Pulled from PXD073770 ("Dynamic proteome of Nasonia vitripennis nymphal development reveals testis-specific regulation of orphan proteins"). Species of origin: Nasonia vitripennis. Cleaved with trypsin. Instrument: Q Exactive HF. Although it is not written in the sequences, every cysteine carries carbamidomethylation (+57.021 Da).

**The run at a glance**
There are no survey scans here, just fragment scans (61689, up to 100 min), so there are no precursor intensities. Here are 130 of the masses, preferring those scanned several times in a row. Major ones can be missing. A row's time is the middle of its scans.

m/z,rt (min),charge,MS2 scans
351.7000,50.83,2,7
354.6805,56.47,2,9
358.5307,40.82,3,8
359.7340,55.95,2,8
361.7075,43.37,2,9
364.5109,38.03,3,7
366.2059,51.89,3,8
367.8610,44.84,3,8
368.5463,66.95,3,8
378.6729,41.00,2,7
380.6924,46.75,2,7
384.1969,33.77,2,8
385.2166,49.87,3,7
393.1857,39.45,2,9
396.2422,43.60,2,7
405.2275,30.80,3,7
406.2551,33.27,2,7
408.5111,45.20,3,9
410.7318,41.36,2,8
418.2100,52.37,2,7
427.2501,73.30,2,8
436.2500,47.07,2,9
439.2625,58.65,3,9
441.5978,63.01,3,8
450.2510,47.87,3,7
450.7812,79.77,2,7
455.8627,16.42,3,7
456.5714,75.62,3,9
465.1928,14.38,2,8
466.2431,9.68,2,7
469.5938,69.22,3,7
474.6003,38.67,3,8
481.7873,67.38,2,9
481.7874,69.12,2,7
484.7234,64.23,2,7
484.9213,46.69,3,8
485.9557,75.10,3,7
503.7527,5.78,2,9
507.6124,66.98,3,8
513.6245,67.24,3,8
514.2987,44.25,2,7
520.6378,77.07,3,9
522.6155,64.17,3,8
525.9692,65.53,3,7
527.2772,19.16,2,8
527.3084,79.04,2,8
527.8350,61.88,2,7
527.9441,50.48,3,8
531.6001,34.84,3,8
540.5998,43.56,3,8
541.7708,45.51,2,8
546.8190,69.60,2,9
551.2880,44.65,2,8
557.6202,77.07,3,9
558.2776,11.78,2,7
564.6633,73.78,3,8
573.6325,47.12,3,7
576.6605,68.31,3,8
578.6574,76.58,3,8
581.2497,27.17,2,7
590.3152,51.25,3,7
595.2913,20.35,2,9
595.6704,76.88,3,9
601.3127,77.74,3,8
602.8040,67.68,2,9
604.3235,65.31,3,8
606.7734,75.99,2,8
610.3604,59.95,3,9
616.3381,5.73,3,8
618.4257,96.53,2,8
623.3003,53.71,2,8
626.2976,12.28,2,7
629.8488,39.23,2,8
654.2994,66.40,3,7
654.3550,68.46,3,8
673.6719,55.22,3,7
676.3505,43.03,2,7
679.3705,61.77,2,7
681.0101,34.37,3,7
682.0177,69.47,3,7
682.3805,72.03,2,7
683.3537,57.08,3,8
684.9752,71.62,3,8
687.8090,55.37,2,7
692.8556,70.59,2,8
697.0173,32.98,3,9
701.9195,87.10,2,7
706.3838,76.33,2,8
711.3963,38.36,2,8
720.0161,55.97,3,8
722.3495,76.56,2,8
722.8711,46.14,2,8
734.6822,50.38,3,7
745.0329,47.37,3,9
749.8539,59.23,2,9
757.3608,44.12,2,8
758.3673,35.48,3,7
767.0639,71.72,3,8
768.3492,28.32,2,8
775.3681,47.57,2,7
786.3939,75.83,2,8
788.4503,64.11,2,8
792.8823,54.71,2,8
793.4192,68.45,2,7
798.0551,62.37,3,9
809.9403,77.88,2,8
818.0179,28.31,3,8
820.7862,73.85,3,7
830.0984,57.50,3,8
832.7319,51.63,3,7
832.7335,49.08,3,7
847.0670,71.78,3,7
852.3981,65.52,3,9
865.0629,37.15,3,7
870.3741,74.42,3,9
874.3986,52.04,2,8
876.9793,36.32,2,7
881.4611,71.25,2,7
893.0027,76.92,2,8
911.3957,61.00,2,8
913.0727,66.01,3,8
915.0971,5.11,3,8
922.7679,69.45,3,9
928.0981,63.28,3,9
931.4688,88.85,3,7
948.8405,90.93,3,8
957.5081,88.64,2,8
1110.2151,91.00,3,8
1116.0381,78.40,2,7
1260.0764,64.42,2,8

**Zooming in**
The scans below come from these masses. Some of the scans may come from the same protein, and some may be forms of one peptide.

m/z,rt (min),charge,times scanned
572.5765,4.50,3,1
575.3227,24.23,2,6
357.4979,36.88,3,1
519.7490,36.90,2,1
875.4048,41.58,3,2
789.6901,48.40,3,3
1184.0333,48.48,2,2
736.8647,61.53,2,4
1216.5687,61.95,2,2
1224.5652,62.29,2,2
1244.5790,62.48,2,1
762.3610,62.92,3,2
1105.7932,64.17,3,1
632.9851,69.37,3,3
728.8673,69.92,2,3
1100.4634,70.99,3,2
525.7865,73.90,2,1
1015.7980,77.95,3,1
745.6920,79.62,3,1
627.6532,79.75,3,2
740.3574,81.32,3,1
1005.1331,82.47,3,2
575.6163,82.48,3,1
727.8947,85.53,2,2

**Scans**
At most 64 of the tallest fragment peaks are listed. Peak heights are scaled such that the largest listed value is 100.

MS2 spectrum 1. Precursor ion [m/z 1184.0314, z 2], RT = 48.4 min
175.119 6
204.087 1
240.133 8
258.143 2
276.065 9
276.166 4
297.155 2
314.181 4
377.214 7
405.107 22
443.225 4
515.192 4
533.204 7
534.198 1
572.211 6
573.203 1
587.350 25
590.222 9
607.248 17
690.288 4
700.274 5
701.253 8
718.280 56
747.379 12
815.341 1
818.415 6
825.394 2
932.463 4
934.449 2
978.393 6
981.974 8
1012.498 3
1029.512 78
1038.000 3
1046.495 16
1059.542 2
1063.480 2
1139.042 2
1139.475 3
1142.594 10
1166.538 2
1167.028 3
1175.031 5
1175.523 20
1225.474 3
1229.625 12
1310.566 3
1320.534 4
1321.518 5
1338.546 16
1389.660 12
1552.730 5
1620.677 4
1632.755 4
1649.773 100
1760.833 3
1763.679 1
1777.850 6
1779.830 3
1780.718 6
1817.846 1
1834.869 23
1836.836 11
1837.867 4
Interpretation: CDEKGQPYCSLPNACPLTTR, very strong
From: Chitin-binding type-2 domain-containing protein (100122740, A0A7M7HDI1)
Fragment matches: y1 175.119, int EK-H2O 240.133, int EK 258.143, b2 276.065, y2 276.166, int KGQ 314.181, y3 377.214, b3 405.107, int EKGQ 443.225, b4-H2O 515.192, b4 533.204, b5-H2O 572.211, b5-NH3 573.203, y5 587.350, b5 590.222, a6 690.288, b6-H2O 700.274, b6-NH3 701.253, b6 718.280, y6 747.379, b7 815.341, y7 818.415, y14²⁺ 825.394, y8 932.463, b8 978.393, y17²⁺ 981.974, y9-NH3 1012.498, y9 1029.512, y18-NH3²⁺ 1038.000, y18²⁺ 1046.495, y10 1142.594, prec-H2O²⁺ 1175.031, prec-NH3²⁺ 1175.523, b10 1225.474, y11 1229.625, b11-H2O 1320.534, b11-NH3 1321.518, b11 1338.546, y12 1389.660, y13 1552.730, b14 1620.677, y14-NH3 1632.755, y14 1649.773, y15-NH3 1760.833, b15-NH3 1763.679, y15 1777.850, b15 1780.718, y16-NH3 1817.846, y16 1834.869

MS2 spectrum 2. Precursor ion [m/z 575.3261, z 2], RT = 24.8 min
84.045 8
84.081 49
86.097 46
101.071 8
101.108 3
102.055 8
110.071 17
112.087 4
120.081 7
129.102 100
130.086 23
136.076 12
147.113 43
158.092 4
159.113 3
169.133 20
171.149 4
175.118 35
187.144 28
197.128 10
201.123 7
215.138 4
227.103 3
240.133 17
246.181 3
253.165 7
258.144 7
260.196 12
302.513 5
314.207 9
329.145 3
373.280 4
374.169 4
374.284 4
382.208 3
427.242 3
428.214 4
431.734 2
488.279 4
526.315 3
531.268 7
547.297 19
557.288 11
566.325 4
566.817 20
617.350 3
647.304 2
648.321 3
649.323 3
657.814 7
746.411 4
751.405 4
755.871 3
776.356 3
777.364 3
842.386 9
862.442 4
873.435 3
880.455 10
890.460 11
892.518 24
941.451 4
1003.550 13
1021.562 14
Interpretation: KEFKDELIK, strong
From: Chitin-binding type-2 domain-containing protein (100122740, A0A7M7HDI1)
Fragment matches: imm. E-H2O 84.045, imm. K-NH3 84.081, imm. L/I 86.097, a1 101.108, imm. E 102.055, imm. F 120.081, y1-H2O 129.102, y1-NH3 130.086, y1 147.113, b2-H2O 240.133, b2 258.144, y2 260.196, y3 373.280, prec-H2O²⁺ 566.325, prec-NH3²⁺ 566.817, y5 617.350, b7-NH3 873.435, b7 890.460, y7 892.518, b8 1003.550, y8 1021.562

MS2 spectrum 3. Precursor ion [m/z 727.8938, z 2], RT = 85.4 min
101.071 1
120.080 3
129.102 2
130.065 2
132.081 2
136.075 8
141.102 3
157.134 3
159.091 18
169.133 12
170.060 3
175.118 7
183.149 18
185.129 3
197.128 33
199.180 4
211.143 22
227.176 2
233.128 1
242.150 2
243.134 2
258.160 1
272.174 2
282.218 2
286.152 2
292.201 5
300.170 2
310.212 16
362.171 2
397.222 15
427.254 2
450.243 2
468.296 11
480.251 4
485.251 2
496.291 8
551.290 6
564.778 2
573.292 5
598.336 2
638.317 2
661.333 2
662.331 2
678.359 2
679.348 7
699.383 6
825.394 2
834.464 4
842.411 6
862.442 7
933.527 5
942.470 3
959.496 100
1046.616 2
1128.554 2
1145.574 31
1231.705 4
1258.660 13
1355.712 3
Interpretation: VPIWPYTLYFR, very strong
From: Chitin-binding type-2 domain-containing protein (100122740, A0A7M7HDI1)
Fragment matches: imm. F 120.080, imm. Y 136.075, imm. W 159.091, a2 169.133, y1 175.118, int PI-CO 183.149, b2 197.128, int PI 211.143, int IW-CO 272.174, a3 282.218, b3-H2O 292.201, int IW 300.170, b3 310.212, int PYT 362.171, int PIW 397.222, a4 468.296, y7²⁺ 480.251, y3 485.251, b4 496.291, y8-NH3²⁺ 564.778, y8²⁺ 573.292, y4 598.336, int PYTLY 638.317, y10²⁺ 678.359, y5 699.383, y6 862.442, y7-NH3 942.470, y7 959.496, y8-NH3 1128.554, y8 1145.574, y9 1258.660, y10 1355.712
Probably co-isolated: ALLELQLDSEDLYQTFQR, 3+, precursor 728.04. Ions: b2 185.129, b4 427.254, y3 450.243, y4 551.290, y5 679.348, y6 842.411

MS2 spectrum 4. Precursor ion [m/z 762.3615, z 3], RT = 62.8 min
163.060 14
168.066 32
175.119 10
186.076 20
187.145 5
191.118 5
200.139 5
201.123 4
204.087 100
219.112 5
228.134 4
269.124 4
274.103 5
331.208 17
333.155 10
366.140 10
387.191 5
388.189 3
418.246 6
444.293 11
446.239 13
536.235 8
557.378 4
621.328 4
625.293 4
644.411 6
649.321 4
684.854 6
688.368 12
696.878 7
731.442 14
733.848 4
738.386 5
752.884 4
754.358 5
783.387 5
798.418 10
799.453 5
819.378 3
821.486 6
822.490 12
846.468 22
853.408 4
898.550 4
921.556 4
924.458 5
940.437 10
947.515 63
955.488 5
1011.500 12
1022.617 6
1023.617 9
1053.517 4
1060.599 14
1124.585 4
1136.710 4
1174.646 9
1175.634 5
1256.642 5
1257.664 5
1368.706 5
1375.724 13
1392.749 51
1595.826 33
Interpretation: FAN[Glycan:HexNAc2Hex3]ITDSSIIGVR, strong
From: Chitin-binding type-2 domain-containing protein (100122740, A0A7M7HDI1)
Fragment matches: HexNAc-2H2O 168.066, y1 175.119, HexNAc-H2O 186.076, a2 191.118, int NI-CO 200.139, int SI 201.123, HexNAc 204.087, b2 219.112, int NI 228.134, y3 331.208, b3 333.155, HexHexNAc 366.140, a4 418.246, y4 444.293, b4 446.239, y5 557.378, y6 644.411, Y0²⁺ 696.878, y7 731.442, Y1²⁺ 798.418, y8 846.468, y9 947.515, y10 1060.599, y11 1174.646, Y0 1392.749, Y1 1595.826

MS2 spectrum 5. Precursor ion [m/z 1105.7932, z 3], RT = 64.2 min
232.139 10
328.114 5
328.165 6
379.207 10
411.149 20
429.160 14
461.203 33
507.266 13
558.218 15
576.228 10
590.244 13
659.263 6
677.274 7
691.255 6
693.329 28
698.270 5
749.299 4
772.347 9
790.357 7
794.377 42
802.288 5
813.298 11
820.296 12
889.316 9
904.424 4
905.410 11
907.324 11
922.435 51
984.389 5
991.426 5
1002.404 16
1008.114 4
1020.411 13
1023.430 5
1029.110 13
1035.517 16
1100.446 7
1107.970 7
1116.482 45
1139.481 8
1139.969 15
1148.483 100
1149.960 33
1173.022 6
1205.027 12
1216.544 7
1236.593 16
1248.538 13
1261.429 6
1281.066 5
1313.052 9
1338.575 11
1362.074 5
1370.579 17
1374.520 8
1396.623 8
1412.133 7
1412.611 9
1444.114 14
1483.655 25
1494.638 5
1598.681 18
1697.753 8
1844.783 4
Interpretation: DDPTFDESLPGCHM[Oxidation]VDSCSNIQTGEQFGR, very strong
From: Chitin-binding type-2 domain-containing protein (100122740, A0A7M7HDI1)
Fragment matches: y2 232.139, b3 328.114, y3 379.207, b4-H2O 411.149, b4 429.160, int DPTF 461.203, y4 507.266, b5-H2O 558.218, b5 576.228, int PTFDE 590.244, int PTFDES 677.274, b6 691.255, y6 693.329, int PGCHM[Oxidation]V 698.270, y7 794.377, b7-H2O 802.288, b7 820.296, b8-H2O 889.316, y8-H2O 904.424, y8-NH3 905.410, b8 907.324, y8 922.435, y17²⁺ 991.426, b9-H2O 1002.404, b9 1020.411, y27³⁺ 1029.110, y9 1035.517, y20-CH4SO²⁺ 1116.482, y20-H2O²⁺ 1139.481, y20-NH3²⁺ 1139.969, y20²⁺ 1148.483, y21-CH4SO²⁺ 1173.022, y21²⁺ 1205.027, y11 1236.593, y22²⁺ 1248.538, y23²⁺ 1313.052, y24-CH4SO²⁺ 1338.575, y24²⁺ 1370.579, y12 1396.623, y25²⁺ 1444.114, y13 1483.655, y26²⁺ 1494.638, y14 1598.681, y15 1697.753, y16 1844.783

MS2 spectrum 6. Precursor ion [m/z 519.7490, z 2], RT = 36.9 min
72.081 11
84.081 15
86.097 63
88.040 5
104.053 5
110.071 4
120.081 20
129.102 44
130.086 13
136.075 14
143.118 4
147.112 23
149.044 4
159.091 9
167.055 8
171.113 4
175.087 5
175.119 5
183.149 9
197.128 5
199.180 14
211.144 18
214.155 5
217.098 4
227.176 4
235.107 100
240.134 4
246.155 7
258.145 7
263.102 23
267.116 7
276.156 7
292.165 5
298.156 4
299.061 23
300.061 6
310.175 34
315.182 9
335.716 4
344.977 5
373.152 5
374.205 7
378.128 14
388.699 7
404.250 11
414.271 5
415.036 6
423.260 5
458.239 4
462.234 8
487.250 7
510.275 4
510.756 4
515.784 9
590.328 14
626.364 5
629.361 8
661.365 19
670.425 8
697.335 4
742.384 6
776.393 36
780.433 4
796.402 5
Interpretation: DFDAWKEK, very strong
From: Chitin-binding type-2 domain-containing protein (100122740, A0A7M7HDI1)
Fragment matches: imm. K-NH3 84.081, a1 88.040, imm. F 120.081, y1-H2O 129.102, y1-NH3 130.086, y1 147.112, imm. W 159.091, a2 235.107, y2-H2O 258.145, b2 263.102, y2 276.156, int WK 315.182, int DAW 373.152, b3 378.128, y6²⁺ 388.699, y3 404.250, y7²⁺ 462.234, y4 590.328, y5 661.365, y6 776.393

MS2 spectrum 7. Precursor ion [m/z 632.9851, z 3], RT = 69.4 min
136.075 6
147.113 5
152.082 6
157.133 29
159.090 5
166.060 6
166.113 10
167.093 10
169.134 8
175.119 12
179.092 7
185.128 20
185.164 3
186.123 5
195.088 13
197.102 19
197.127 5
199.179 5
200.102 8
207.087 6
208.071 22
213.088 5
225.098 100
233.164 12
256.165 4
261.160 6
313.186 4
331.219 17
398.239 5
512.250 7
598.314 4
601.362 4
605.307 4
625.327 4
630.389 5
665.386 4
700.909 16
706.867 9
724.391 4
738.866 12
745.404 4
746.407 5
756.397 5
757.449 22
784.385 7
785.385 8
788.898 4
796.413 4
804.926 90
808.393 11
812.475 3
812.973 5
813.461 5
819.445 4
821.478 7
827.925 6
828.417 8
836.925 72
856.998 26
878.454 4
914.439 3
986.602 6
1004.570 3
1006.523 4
Interpretation: SHPVWEIVM[Oxidation]NELDRR, strong
From: Chitin-binding type-2 domain-containing protein (100122740, A0A7M7HDI1)
Fragment matches: imm. W 159.090, y2²⁺ 166.113, y1 175.119, a2 197.102, b2-H2O 207.087, b2 225.098, y2 331.219, int PVWE 512.250, y11-CH4SO²⁺ 706.867, y11²⁺ 738.866, y6-NH3 785.385, y13-CH4SO²⁺ 804.926, y13-H2O²⁺ 827.925, y13-NH3²⁺ 828.417, y13²⁺ 836.925

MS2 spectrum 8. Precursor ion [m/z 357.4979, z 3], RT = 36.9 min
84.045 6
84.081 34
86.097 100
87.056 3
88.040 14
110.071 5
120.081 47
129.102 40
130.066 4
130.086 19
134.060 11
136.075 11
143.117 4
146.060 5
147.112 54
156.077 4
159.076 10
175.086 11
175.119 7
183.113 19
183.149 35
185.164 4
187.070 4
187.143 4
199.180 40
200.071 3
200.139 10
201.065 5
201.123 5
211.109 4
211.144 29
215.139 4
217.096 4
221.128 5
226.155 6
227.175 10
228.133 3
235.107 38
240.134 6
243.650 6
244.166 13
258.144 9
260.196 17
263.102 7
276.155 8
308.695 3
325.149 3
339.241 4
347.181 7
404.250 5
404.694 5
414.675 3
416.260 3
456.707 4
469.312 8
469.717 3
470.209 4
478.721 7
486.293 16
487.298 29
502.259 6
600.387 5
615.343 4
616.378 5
Against scan 6, this peptide measures about 31.99 Da heavier. The peaks in common include scan 6's b2, y1, y2 and y3. Shifted by that mass, divided by the ion's charge: that scan's y6²⁺ to 404.694.
Interpretation: DFDAW[Dioxidation]KEK, strong
From: Chitin-binding type-2 domain-containing protein (100122740, A0A7M7HDI1)
Fragment matches: imm. E-H2O 84.045, imm. K-NH3 84.081, a1 88.040, imm. F 120.081, y1-H2O 129.102, y2-NH3²⁺ 130.066, y1-NH3 130.086, y1 147.112, a2 235.107, y2-H2O 258.144, b2 263.102, y2 276.155, y5²⁺ 347.181, y3 404.250, y6²⁺ 404.694, y7-NH3²⁺ 469.717

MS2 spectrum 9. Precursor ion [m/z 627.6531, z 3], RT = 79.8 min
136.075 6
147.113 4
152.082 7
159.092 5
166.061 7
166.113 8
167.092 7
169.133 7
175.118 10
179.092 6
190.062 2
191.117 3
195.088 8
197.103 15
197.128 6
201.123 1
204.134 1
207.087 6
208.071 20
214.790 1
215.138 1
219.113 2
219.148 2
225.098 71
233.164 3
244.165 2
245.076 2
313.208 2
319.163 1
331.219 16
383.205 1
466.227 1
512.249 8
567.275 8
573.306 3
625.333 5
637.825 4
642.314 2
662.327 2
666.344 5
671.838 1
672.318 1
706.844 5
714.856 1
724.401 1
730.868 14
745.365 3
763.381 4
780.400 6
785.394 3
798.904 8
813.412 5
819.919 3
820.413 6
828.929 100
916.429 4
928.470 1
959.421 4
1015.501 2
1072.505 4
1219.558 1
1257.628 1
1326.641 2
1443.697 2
Relative to scan 7, the neutral mass is about 16.00 Da lighter. Recurring here: scan 7's b2, y1, y2 and y2²⁺. Shifted by that mass, divided by the ion's charge: that scan's y11²⁺ to 730.868, y13²⁺ to 828.929.
Interpretation: SHPVWEIVMNELDRR, very strong
From: Chitin-binding type-2 domain-containing protein (100122740, A0A7M7HDI1)
Fragment matches: imm. W 159.092, y2²⁺ 166.113, int PV-CO 169.133, y1 175.118, a2 197.103, int PV 197.128, b2-H2O 207.087, b2 225.098, y2-H2O 313.208, y2 331.219, int PVW 383.205, int PVWE 512.249, y9²⁺ 573.306, int PVWEI 625.333, y10²⁺ 637.825, int PVWEIV 724.401, y11²⁺ 730.868, y12²⁺ 780.400, y6-NH3 785.394, y13-H2O²⁺ 819.919, y13-NH3²⁺ 820.413, y13²⁺ 828.929, y7-NH3 916.429, y8-NH3 1015.501, y10-NH3 1257.628, y11-NH3 1443.697

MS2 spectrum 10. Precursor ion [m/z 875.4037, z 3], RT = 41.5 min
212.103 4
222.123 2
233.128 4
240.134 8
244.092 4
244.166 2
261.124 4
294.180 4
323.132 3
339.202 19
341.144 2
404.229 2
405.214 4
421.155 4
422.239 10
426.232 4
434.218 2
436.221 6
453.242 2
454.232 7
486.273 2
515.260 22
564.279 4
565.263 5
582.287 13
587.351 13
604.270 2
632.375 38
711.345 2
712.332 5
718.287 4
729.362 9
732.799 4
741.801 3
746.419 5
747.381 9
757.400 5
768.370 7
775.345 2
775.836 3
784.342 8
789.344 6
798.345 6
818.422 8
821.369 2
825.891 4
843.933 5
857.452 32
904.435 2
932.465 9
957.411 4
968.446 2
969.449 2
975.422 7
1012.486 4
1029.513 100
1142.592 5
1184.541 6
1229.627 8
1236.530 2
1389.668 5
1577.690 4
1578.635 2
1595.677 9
Against scan 1, this peptide measures about 257.14 Da heavier. Shared peaks include that scan's y5, y6, y7, y8, y9, y10, y11 and y12. Moved by the same mass: that scan's b6 to 975.422 (b8 here), b11 to 1595.677 (b13 here).
Interpretation: EKCDEKGQPYCSLPNACPLTTR, strong
From: Chitin-binding type-2 domain-containing protein (100122740, A0A7M7HDI1)
Fragment matches: int PN 212.103, int PY-CO 233.128, b2-H2O 240.134, int PY 261.124, y5²⁺ 294.180, int PYC 421.155, y9²⁺ 515.260, y5 587.351, y6-H2O 729.362, b12-H2O²⁺ 732.799, b12²⁺ 741.801, y6 747.381, b13-H2O²⁺ 789.344, b13²⁺ 798.345, y7 818.422, y8 932.465, b8-H2O 957.411, b8 975.422, y9-NH3 1012.486, y9 1029.513, y10 1142.592, y11 1229.627, y12 1389.668, b13-H2O 1577.690, b13-NH3 1578.635, b13 1595.677

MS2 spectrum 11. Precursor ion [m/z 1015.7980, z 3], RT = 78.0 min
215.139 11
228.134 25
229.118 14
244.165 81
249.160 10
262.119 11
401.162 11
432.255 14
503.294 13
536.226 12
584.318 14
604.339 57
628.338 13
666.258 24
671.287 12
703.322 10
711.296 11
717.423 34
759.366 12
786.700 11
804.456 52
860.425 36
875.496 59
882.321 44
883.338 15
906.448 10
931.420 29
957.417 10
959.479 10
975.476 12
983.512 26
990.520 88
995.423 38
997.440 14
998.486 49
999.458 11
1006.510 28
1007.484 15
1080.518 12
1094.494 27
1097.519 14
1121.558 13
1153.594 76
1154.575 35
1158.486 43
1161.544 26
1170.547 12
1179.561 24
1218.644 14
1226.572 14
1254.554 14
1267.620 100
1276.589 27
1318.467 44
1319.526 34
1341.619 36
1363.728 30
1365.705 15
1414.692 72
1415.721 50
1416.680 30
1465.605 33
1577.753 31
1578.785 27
Interpretation: VGGNKQFEM[Oxidation]M[Oxidation]ADQYFNYDASITASLGR, very strong
From: Chitin-binding type-2 domain-containing protein (100122740, A0A7M7HDI1)
Fragment matches: y4 432.255, y5 503.294, b6 584.318, y6 604.339, y7 717.423, y8 804.456, b8 860.425, y9 875.496, y10 990.520, y11 1153.594, y12 1267.620, y13 1414.692, y14 1577.753

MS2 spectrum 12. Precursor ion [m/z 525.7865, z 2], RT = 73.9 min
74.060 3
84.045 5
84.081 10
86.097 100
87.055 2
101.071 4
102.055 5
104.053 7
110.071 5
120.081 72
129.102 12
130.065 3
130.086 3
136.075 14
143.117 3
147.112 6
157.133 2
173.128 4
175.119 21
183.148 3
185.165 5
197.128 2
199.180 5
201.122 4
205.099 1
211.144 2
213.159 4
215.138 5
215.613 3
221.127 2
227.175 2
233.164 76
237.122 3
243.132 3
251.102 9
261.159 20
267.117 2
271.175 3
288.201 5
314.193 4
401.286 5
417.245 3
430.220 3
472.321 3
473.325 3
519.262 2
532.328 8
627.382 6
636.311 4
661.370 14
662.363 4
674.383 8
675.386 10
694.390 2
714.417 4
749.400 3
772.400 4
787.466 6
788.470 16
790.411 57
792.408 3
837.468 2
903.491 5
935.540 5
Interpretation: FIEEMLLR, very strong
From: Chitin-binding type-2 domain-containing protein (100122740, A0A7M7HDI1)
Fragment matches: imm. E-H2O 84.045, imm. L/I 86.097, imm. E 102.055, imm. M 104.053, imm. F 120.081, y1 175.119, int LL-CO 199.180, int IE-CO 215.138, int LL 227.175, a2 233.164, int IE 243.132, b2 261.159, y2-NH3 271.175, y2 288.201, y3 401.286, y4 532.328, y5 661.370, y6-H2O 772.400, y6 790.411, y7 903.491

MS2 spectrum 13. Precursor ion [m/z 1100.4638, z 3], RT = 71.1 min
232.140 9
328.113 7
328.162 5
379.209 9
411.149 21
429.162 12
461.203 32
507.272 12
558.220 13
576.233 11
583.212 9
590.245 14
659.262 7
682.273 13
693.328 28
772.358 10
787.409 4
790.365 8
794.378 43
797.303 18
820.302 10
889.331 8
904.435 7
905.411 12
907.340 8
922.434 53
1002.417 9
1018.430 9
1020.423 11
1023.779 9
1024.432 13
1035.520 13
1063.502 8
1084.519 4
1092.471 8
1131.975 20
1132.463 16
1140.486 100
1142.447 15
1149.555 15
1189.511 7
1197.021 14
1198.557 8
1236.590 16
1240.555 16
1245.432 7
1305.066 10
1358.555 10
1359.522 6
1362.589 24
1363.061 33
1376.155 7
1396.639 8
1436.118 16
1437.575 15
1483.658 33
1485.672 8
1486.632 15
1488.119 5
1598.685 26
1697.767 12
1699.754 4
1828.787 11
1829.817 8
Relative to scan 5, the neutral mass is about 15.99 Da lighter. The peaks in common include scan 5's y7, y8, y9, y11, y12, y13, y14 and y15. Shifted by that mass, divided by the ion's charge: that scan's y16 to 1828.787, y20²⁺ to 1140.486, y21²⁺ to 1197.021, y22²⁺ to 1240.555, y23²⁺ to 1305.066.
Interpretation: DDPTFDESLPGCHMVDSCSNIQTGEQFGR, very strong
From: Chitin-binding type-2 domain-containing protein (100122740, A0A7M7HDI1)
Fragment matches: y2 232.140, b3 328.113, y3 379.209, b4-H2O 411.149, b4 429.162, int DPTF 461.203, y4 507.272, b5-H2O 558.220, b5 576.233, int PGCHM 583.212, int PTFDE 590.245, y6 693.328, y7 794.378, b7 820.302, b8-H2O 889.331, y8-H2O 904.435, y8-NH3 905.411, b8 907.340, y8 922.434, b9-H2O 1002.417, b9 1020.423, y27³⁺ 1023.779, y9 1035.520, y20-NH3²⁺ 1131.975, y20²⁺ 1140.486, y10 1149.555, y21²⁺ 1197.021, y11 1236.590, y22²⁺ 1240.555, y23²⁺ 1305.066, y24²⁺ 1362.589, y12 1396.639, y25²⁺ 1436.118, y13 1483.658, y26²⁺ 1486.632, y14 1598.685, y15 1697.767, y16 1828.787

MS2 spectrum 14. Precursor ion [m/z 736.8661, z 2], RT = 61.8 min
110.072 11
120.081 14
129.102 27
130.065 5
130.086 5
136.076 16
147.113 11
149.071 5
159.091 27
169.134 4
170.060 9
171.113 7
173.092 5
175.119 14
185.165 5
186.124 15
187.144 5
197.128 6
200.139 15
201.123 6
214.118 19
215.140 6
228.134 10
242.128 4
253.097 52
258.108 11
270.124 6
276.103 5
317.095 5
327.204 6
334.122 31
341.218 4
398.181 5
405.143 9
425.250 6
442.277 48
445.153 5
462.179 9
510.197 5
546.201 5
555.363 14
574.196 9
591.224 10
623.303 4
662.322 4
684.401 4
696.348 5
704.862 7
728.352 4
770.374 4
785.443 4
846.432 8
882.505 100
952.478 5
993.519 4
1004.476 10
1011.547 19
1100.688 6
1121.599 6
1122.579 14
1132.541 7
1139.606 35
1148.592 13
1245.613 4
Interpretation: WM[Oxidation]QEPTEIPGLR, very strong
From: Chitin-binding type-2 domain-containing protein (100122740, A0A7M7HDI1)
Fragment matches: imm. W 159.091, int GL 171.113, y1 175.119, int QE 258.108, b2-CH4SO 270.124, int M[Oxidation]Q 276.103, b2 334.122, b3-CH4SO 398.181, int M[Oxidation]QE 405.143, y4-NH3 425.250, y4 442.277, b3-NH3 445.153, b3 462.179, y5 555.363, b4-NH3 574.196, b4 591.224, y6 684.401, prec-CH4SO²⁺ 704.862, prec-NH3²⁺ 728.352, y8 882.505, y9 1011.547, y10-H2O 1121.599, y10-NH3 1122.579, y10 1139.606

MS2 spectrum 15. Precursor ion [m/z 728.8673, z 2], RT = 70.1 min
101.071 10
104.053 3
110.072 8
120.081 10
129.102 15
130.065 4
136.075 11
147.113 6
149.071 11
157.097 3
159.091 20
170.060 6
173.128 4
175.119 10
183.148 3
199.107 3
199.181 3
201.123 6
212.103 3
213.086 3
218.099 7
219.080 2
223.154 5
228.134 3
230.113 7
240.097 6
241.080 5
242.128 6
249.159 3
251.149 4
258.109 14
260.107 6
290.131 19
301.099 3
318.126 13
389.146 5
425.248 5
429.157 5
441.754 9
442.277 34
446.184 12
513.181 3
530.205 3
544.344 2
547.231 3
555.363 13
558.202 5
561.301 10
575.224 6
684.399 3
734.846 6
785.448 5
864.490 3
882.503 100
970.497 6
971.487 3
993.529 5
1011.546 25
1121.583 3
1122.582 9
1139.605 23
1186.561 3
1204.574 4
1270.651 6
Relative to scan 14, the neutral mass is about 16.00 Da lighter. The peaks in common include scan 14's y1, y4, y5, y6, y8, y9 and y10. Shifted by that mass: that scan's b2 to 318.126, b3 to 446.184, b4 to 575.224.
Interpretation: WMQEPTEIPGLR, very strong
From: Chitin-binding type-2 domain-containing protein (100122740, A0A7M7HDI1)
Fragment matches: imm. Q 101.071, imm. M 104.053, imm. W 159.091, y1 175.119, int PT 199.107, int QE-CO 230.113, int QE-H2O 240.097, int QE 258.109, int MQ 260.107, a2 290.131, b2 318.126, int MQE 389.146, y4-NH3 425.248, b3-NH3 429.157, y8²⁺ 441.754, y4 442.277, b3 446.184, a4 547.231, y5 555.363, b4-NH3 558.202, y10-H2O²⁺ 561.301, b4 575.224, y6 684.399, y7 785.448, y8-H2O 864.490, y8 882.503, y9-H2O 993.529, y9 1011.546, y10-H2O 1121.583, y10-NH3 1122.582, y10 1139.605, y11 1270.651

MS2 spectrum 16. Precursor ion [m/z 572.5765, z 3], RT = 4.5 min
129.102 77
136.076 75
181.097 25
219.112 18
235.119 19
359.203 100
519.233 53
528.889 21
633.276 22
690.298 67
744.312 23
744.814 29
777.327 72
Interpretation: MPHKCNGNSGNCPSR, strong
From: Chitin-binding type-2 domain-containing protein (100122740, A0A7M7HDI1)
Fragment matches: int PH 235.119, y3 359.203, y4 519.233, y5 633.276, y6 690.298, y13²⁺ 744.312, y13²⁺ M+1 744.814, y7 777.327

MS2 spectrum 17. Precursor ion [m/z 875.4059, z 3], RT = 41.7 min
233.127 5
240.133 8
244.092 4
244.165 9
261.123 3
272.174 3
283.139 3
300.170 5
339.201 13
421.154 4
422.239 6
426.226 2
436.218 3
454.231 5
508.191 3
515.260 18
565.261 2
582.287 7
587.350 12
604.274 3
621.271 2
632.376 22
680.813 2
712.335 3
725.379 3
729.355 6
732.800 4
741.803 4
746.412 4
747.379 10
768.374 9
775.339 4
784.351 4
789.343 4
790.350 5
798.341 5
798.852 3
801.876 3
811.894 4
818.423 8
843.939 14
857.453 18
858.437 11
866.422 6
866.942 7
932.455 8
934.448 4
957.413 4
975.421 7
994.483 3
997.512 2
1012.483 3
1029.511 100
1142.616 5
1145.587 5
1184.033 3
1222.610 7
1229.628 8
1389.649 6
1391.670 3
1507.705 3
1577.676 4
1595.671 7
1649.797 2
Same precursor as scan 10 and at about the same time. Recurring here: scan 10's y6, y7, y8, y9, y9²⁺, y10, y11 and y12.
Interpretation: EKCDEKGQPYCSLPNACPLTTR, very strong
From: Chitin-binding type-2 domain-containing protein (100122740, A0A7M7HDI1)
Fragment matches: int PY-CO 233.127, b2-H2O 240.133, int PY 261.123, int GQP 283.139, int PYC 421.154, y9²⁺ 515.260, y5 587.350, int PYCSL 621.271, b12-H2O²⁺ 732.800, b12²⁺ 741.803, y6 747.379, b13-H2O²⁺ 789.343, b6 790.350, b13²⁺ 798.341, y7 818.423, y8 932.455, b8-H2O 957.413, b8 975.421, y9-NH3 1012.483, y9 1029.511, y10 1142.616, y20²⁺ 1184.033, y11 1229.628, y12 1389.649, b13-H2O 1577.676, b13 1595.671, y14 1649.797

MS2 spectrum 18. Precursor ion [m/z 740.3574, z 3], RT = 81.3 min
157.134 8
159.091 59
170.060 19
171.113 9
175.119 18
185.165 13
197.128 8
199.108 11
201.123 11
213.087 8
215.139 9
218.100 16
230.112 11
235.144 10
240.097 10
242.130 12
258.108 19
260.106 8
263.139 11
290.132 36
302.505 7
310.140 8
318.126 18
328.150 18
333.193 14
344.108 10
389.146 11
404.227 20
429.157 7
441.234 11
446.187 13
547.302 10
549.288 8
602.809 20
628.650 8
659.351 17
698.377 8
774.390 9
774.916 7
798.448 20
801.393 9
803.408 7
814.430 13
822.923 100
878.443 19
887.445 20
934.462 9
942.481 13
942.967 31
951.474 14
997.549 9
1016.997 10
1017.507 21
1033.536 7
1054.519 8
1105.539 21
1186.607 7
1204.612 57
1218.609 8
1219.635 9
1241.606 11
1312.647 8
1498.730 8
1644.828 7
Compared with scan 15, this peptide measures about 762.33 Da heavier. Recurring here: that scan's b2 and b3. Moved by the same mass, divided by the ion's charge: scan 15's y4 to 1204.612 (y10 here), y8 to 1644.828 (y14 here), y8²⁺ to 822.923 (y14²⁺ here).
Interpretation: WMQEPTEIPGLRDFDAWK, very strong
From: Chitin-binding type-2 domain-containing protein (100122740, A0A7M7HDI1)
Fragment matches: imm. W 159.091, int GL 171.113, int PT 199.108, int QE-CO 230.112, int QE-H2O 240.097, int QE 258.108, int MQ 260.106, a2 290.132, int EPT-H2O 310.140, b2 318.126, int EPT 328.150, y2 333.193, int MQE 389.146, y3 404.227, b3-NH3 429.157, int PTEI 441.234, b3 446.187, y10²⁺ 602.809, y11²⁺ 659.351, y13²⁺ 774.390, y14²⁺ 822.923, y15-H2O²⁺ 878.443, y15²⁺ 887.445, y16-NH3²⁺ 942.967, y16²⁺ 951.474, y17²⁺ 1016.997, y17²⁺ M+1 1017.507, y10-H2O 1186.607, y10 1204.612, y14 1644.828

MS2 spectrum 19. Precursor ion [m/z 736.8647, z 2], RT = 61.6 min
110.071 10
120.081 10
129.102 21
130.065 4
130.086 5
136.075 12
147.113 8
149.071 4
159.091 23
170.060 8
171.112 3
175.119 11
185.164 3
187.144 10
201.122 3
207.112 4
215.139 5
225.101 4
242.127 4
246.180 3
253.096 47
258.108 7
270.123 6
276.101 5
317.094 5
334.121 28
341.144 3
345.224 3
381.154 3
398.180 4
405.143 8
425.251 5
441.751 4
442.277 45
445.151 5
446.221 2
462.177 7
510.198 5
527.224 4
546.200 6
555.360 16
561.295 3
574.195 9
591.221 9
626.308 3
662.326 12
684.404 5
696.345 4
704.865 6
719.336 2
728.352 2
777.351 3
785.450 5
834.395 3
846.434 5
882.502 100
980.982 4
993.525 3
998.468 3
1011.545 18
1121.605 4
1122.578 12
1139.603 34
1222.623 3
Same precursor as scan 14 and at about the same time. Recurring here: that scan's b4, y1, y4, y5, y6, y8, y9 and y10.
Interpretation: WM[Oxidation]QEPTEIPGLR, very strong
From: Chitin-binding type-2 domain-containing protein (100122740, A0A7M7HDI1)
Fragment matches: imm. W 159.091, int GL 171.112, y1 175.119, int QE 258.108, b2-CH4SO 270.123, int M[Oxidation]Q 276.101, b2 334.121, y3 345.224, b3-CH4SO 398.180, int M[Oxidation]QE 405.143, y4-NH3 425.251, y8²⁺ 441.751, y4 442.277, b3-NH3 445.151, b3 462.177, b4-CH4SO 527.224, y5 555.360, y10-H2O²⁺ 561.295, b4-NH3 574.195, b4 591.221, y6 684.404, prec-CH4SO²⁺ 704.865, prec-NH3²⁺ 728.352, y7 785.450, y8 882.502, y9-H2O 993.525, y9 1011.545, y10-NH3 1122.578, y10 1139.603

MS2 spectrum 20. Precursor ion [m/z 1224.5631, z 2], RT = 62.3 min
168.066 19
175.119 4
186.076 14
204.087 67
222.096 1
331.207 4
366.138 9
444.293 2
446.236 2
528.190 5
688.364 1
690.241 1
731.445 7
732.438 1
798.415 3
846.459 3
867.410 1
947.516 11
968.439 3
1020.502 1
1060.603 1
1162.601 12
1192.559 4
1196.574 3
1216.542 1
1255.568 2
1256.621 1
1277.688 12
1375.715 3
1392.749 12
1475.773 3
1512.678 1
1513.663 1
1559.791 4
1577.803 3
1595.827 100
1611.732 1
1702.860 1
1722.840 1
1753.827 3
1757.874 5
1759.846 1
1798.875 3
Interpretation: FAN[Glycan:HexNAc2Hex4]ITDSSIIGVR selected as M+1, strong
From: Chitin-binding type-2 domain-containing protein (100122740, A0A7M7HDI1)
Fragment matches: HexNAc-2H2O 168.066, y1 175.119, HexNAc-H2O 186.076, HexNAc 204.087, y3 331.207, HexHexNAc 366.138, y4 444.293, b4 446.236, Hex2HexNAc 528.190, y7 731.445, Y1²⁺ 798.415, y8 846.459, y9 947.516, y10 1060.603, Y0 1392.749, Y1 1595.827, Y2 1798.875

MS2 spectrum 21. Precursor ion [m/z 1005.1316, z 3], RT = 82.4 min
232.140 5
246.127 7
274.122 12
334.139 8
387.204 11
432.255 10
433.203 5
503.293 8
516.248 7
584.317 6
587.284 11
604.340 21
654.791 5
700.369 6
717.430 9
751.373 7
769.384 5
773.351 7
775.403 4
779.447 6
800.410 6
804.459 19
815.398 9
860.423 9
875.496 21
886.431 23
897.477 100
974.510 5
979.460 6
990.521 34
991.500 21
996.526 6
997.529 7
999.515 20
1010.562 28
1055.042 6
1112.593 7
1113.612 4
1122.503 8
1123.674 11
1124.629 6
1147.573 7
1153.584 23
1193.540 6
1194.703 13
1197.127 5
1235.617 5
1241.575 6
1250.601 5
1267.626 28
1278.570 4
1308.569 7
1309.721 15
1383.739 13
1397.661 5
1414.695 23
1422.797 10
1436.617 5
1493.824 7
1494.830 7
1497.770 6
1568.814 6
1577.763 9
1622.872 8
Against scan 11, this peptide measures about 32.00 Da lighter. Shared peaks include scan 11's y7, y8, y9, y10, y11, y12, y13 and y14.
Interpretation: VGGNKQFEMMADQYFNYDASITASLGR, very strong
From: Chitin-binding type-2 domain-containing protein (100122740, A0A7M7HDI1)
Fragment matches: y2 232.140, y4 432.255, y5 503.293, b6 584.317, y6 604.340, b12²⁺ 654.791, y7 717.430, y8 804.459, b8 860.423, y9 875.496, y10 990.521, b10 1122.503, y11 1153.584, b11 1193.540, y12-NH3 1250.601, y12 1267.626, b12 1308.569, y13-NH3 1397.661, y13 1414.695, b13 1436.617, y14 1577.763
Probably co-isolated: CLIEALDAILPPSRPTDK, 2+, precursor 1005.04. Ions: b2 274.122, b3 387.204, b4 516.248, b5 587.284, b6 700.369, b7 815.398, b8 886.431, y8 897.477, b9 999.515, y9 1010.562, y13 1422.797, y14 1493.824, y15 1622.872

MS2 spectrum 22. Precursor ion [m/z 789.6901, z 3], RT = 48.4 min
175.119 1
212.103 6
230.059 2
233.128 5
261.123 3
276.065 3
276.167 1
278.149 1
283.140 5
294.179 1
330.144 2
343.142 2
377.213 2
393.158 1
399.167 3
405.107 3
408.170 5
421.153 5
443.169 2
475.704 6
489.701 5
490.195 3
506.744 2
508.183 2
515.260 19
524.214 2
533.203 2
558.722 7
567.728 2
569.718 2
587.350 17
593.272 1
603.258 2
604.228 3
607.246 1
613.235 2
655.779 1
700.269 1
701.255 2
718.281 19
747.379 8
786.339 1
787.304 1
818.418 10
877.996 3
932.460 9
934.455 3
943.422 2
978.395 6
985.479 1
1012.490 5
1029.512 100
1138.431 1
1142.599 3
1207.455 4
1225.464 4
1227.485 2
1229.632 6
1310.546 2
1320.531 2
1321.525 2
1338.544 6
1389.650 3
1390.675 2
The same neutral mass as scan 1, in a different charge state and at about the same time. The peaks in common include scan 1's y5, y6, y7, y8, y9, y10, y11 and y12.
Interpretation: CDEKGQPYCSLPNACPLTTR, very strong
From: Chitin-binding type-2 domain-containing protein (100122740, A0A7M7HDI1)
Fragment matches: y1 175.119, int PN 212.103, int PY-CO 233.128, int PY 261.123, b2 276.065, y2 276.167, int GQP 283.140, y5²⁺ 294.179, y3 377.213, b7-H2O²⁺ 399.167, b3 405.107, b7²⁺ 408.170, int PYC 421.153, int PNAC 443.169, b8²⁺ 489.701, y9-NH3²⁺ 506.744, int PYCS 508.183, y9²⁺ 515.260, int YCSL 524.214, b4 533.203, b9²⁺ 569.718, y5 587.350, b10-H2O²⁺ 604.228, b10²⁺ 613.235, b6-H2O 700.269, b6-NH3 701.255, b6 718.281, y6 747.379, y7 818.418, y8 932.460, b8 978.395, y9-NH3 1012.490, y9 1029.512, b9 1138.431, y10 1142.599, b10-H2O 1207.455, b10 1225.464, y11 1229.632, a11 1310.546, b11-H2O 1320.531, b11-NH3 1321.525, b11 1338.544, y12 1389.650

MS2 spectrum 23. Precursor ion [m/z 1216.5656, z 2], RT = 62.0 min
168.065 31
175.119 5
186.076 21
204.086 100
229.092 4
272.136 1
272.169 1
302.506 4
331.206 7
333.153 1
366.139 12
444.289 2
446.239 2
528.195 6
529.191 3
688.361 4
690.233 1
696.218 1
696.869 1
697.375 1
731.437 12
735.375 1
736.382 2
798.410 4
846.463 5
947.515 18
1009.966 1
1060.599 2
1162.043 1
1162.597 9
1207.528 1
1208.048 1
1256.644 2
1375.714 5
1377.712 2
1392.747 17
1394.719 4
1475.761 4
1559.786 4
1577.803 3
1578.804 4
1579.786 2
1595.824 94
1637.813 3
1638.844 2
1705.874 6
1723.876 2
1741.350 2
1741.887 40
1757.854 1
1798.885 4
Interpretation: FAN[Glycan:HexNAc2Hex3Fuc1]ITDSSIIGVR selected as M+1, strong
From: Chitin-binding type-2 domain-containing protein (100122740, A0A7M7HDI1)
Fragment matches: HexNAc-2H2O 168.065, y1 175.119, HexNAc-H2O 186.076, HexNAc 204.086, y3 331.206, b3 333.153, HexHexNAc 366.139, y4 444.289, b4 446.239, Hex2HexNAc 528.195, Y0²⁺ 696.869, Y0²⁺ M+1 697.375, y7 731.437, Y1²⁺ 798.410, y8 846.463, y9 947.515, y10 1060.599, Y0 1392.747, Y1 1595.824, Y1+Fuc 1741.887, Y2 1798.885

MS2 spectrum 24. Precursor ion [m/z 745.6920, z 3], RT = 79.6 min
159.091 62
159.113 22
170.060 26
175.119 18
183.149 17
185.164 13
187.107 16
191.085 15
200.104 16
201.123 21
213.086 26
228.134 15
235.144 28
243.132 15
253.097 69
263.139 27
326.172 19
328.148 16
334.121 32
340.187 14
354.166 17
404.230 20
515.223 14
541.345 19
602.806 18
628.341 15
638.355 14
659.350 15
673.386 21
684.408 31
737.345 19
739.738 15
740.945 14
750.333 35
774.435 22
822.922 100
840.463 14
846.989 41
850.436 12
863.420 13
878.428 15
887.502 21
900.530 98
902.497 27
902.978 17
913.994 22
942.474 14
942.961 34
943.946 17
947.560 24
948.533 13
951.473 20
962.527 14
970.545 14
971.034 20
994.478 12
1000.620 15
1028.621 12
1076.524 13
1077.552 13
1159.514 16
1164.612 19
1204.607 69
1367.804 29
Relative to scan 18, the neutral mass is about 16.00 Da heavier. Recurring here: scan 18's y3, y10, y10²⁺, y11²⁺, y14²⁺ and y16²⁺. Shifted by that mass: that scan's b2 to 334.121.
Interpretation: WM[Oxidation]QEPTEIPGLRDFDAWK, strong
From: Chitin-binding type-2 domain-containing protein (100122740, A0A7M7HDI1)
Fragment matches: imm. W 159.091, int EPT 328.148, b2 334.121, int EIP 340.187, y3 404.230, y10²⁺ 602.806, y11²⁺ 659.350, y14²⁺ 822.922, y15-H2O²⁺ 878.428, y16-H2O²⁺ 942.474, y16-NH3²⁺ 942.961, y16²⁺ 951.473, y10 1204.607
Probably co-isolated: QALETPDIPELKPYVPGVIR, 3+, precursor 745.75. Ions: y1 175.119, b2 200.104, y5 541.345, y8 900.530, y9 1028.621, y12 1367.804

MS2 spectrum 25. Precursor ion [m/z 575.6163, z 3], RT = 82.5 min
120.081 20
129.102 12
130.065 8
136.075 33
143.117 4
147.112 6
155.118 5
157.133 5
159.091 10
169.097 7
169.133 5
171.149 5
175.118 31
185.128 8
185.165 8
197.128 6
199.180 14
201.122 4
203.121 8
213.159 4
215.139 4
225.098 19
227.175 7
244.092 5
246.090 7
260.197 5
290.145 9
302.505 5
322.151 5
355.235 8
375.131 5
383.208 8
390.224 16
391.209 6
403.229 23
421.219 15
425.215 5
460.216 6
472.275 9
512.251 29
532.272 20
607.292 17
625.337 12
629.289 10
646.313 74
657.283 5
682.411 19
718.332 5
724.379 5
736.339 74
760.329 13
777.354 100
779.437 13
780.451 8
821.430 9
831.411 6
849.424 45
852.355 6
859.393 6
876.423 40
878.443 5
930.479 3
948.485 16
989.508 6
Interpretation: SHPVWEIVMNELDR, strong
From: Chitin-binding type-2 domain-containing protein (100122740, A0A7M7HDI1)
Fragment matches: imm. W 159.091, int PV-CO 169.133, y1 175.118, int IV-CO 185.165, int PV 197.128, int IV 213.159, b2 225.098, int NE 244.092, int MN 246.090, y2 290.145, b3 322.151, int MNE 375.131, int PVW 383.208, y3 403.229, b4 421.219, b7²⁺ 425.215, int PVWE 512.251, y4 532.272, b5 607.292, int PVWEI 625.337, y5-NH3 629.289, y5 646.313, b6-H2O 718.332, b6 736.339, y6-NH3 760.329, y6 777.354, a7 821.430, b7-H2O 831.411, b7 849.424, y7-NH3 859.393, y7 876.423, b8-H2O 930.479, b8 948.485, y8 989.508

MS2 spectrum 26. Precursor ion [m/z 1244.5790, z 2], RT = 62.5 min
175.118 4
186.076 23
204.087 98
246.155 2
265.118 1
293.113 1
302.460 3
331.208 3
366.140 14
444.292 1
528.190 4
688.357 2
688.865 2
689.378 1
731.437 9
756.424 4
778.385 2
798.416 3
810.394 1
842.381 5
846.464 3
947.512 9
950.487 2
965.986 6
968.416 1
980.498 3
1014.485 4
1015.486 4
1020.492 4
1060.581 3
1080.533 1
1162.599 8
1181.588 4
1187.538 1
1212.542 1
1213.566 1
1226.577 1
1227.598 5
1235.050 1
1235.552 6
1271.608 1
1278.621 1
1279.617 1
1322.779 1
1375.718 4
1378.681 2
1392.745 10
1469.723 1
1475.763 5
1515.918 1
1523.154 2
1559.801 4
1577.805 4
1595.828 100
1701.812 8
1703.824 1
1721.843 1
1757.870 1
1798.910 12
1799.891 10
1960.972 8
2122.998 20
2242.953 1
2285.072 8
Interpretation: FAN[Glycan:HexNAc3Hex3]ITDSSIIGVR, strong
From: Chitin-binding type-2 domain-containing protein (100122740, A0A7M7HDI1)
Fragment matches: y1 175.118, HexNAc-H2O 186.076, HexNAc 204.087, y3 331.208, HexHexNAc 366.140, y4 444.292, Hex2HexNAc 528.190, y7 731.437, Y1²⁺ 798.416, y8 846.464, y9 947.512, Y0 1392.745, Y1 1595.828, Y2 1798.910, Y4 2122.998, Y5 2285.072

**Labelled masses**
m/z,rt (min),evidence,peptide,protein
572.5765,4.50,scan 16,MPHKCNGNSGNCPSR,Chitin-binding type-2 domain-containing protein (A0A7M7HDI1)
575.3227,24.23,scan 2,KEFKDELIK,Chitin-binding type-2 domain-containing protein (A0A7M7HDI1)
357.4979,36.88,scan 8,DFDAW[Dioxidation]KEK,Chitin-binding type-2 domain-containing protein (A0A7M7HDI1)
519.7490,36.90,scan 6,DFDAWKEK,Chitin-binding type-2 domain-containing protein (A0A7M7HDI1)
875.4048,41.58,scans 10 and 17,EKCDEKGQPYCSLPNACPLTTR,Chitin-binding type-2 domain-containing protein (A0A7M7HDI1)
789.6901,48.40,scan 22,CDEKGQPYCSLPNACPLTTR,Chitin-binding type-2 domain-containing protein (A0A7M7HDI1)
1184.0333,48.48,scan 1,CDEKGQPYCSLPNACPLTTR,Chitin-binding type-2 domain-containing protein (A0A7M7HDI1)
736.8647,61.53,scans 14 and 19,WM[Oxidation]QEPTEIPGLR,Chitin-binding type-2 domain-containing protein (A0A7M7HDI1)
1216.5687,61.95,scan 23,FAN[Glycan:HexNAc2Hex3Fuc1]ITDSSIIGVR selected as M+1,Chitin-binding type-2 domain-containing protein (A0A7M7HDI1)
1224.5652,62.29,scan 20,FAN[Glycan:HexNAc2Hex4]ITDSSIIGVR selected as M+1,Chitin-binding type-2 domain-containing protein (A0A7M7HDI1)
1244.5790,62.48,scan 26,FAN[Glycan:HexNAc3Hex3]ITDSSIIGVR,Chitin-binding type-2 domain-containing protein (A0A7M7HDI1)
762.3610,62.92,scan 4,FAN[Glycan:HexNAc2Hex3]ITDSSIIGVR,Chitin-binding type-2 domain-containing protein (A0A7M7HDI1)
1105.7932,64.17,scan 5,DDPTFDESLPGCHM[Oxidation]VDSCSNIQTGEQFGR,Chitin-binding type-2 domain-containing protein (A0A7M7HDI1)
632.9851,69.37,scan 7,SHPVWEIVM[Oxidation]NELDRR,Chitin-binding type-2 domain-containing protein (A0A7M7HDI1)
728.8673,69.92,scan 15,WMQEPTEIPGLR,Chitin-binding type-2 domain-containing protein (A0A7M7HDI1)
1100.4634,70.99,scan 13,DDPTFDESLPGCHMVDSCSNIQTGEQFGR,Chitin-binding type-2 domain-containing protein (A0A7M7HDI1)
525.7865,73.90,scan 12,FIEEMLLR,Chitin-binding type-2 domain-containing protein (A0A7M7HDI1)
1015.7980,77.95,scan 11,VGGNKQFEM[Oxidation]M[Oxidation]ADQYFNYDASITASLGR,Chitin-binding type-2 domain-containing protein (A0A7M7HDI1)
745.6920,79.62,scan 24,WM[Oxidation]QEPTEIPGLRDFDAWK,Chitin-binding type-2 domain-containing protein (A0A7M7HDI1)
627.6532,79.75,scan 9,SHPVWEIVMNELDRR,Chitin-binding type-2 domain-containing protein (A0A7M7HDI1)
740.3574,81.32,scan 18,WMQEPTEIPGLRDFDAWK,Chitin-binding type-2 domain-containing protein (A0A7M7HDI1)
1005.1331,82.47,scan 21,VGGNKQFEMMADQYFNYDASITASLGR,Chitin-binding type-2 domain-containing protein (A0A7M7HDI1)
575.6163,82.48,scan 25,SHPVWEIVMNELDR,Chitin-binding type-2 domain-containing protein (A0A7M7HDI1)
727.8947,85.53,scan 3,VPIWPYTLYFR,Chitin-binding type-2 domain-containing protein (A0A7M7HDI1)

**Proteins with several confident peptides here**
- Scans 1, 2, 3, 4, 5, 6, 7, 8, 9, 10, 11, 12, 13, 14, 15, 16, 17, 18, 19, 20, 21, 22, 23, 24, 25 and 26: 14 peptides of Chitin-binding type-2 domain-containing protein (100122740, A0A7M7HDI1). These scans cover residues 292-304, 310-406, 436-452 and 466-505 of its 539 residues.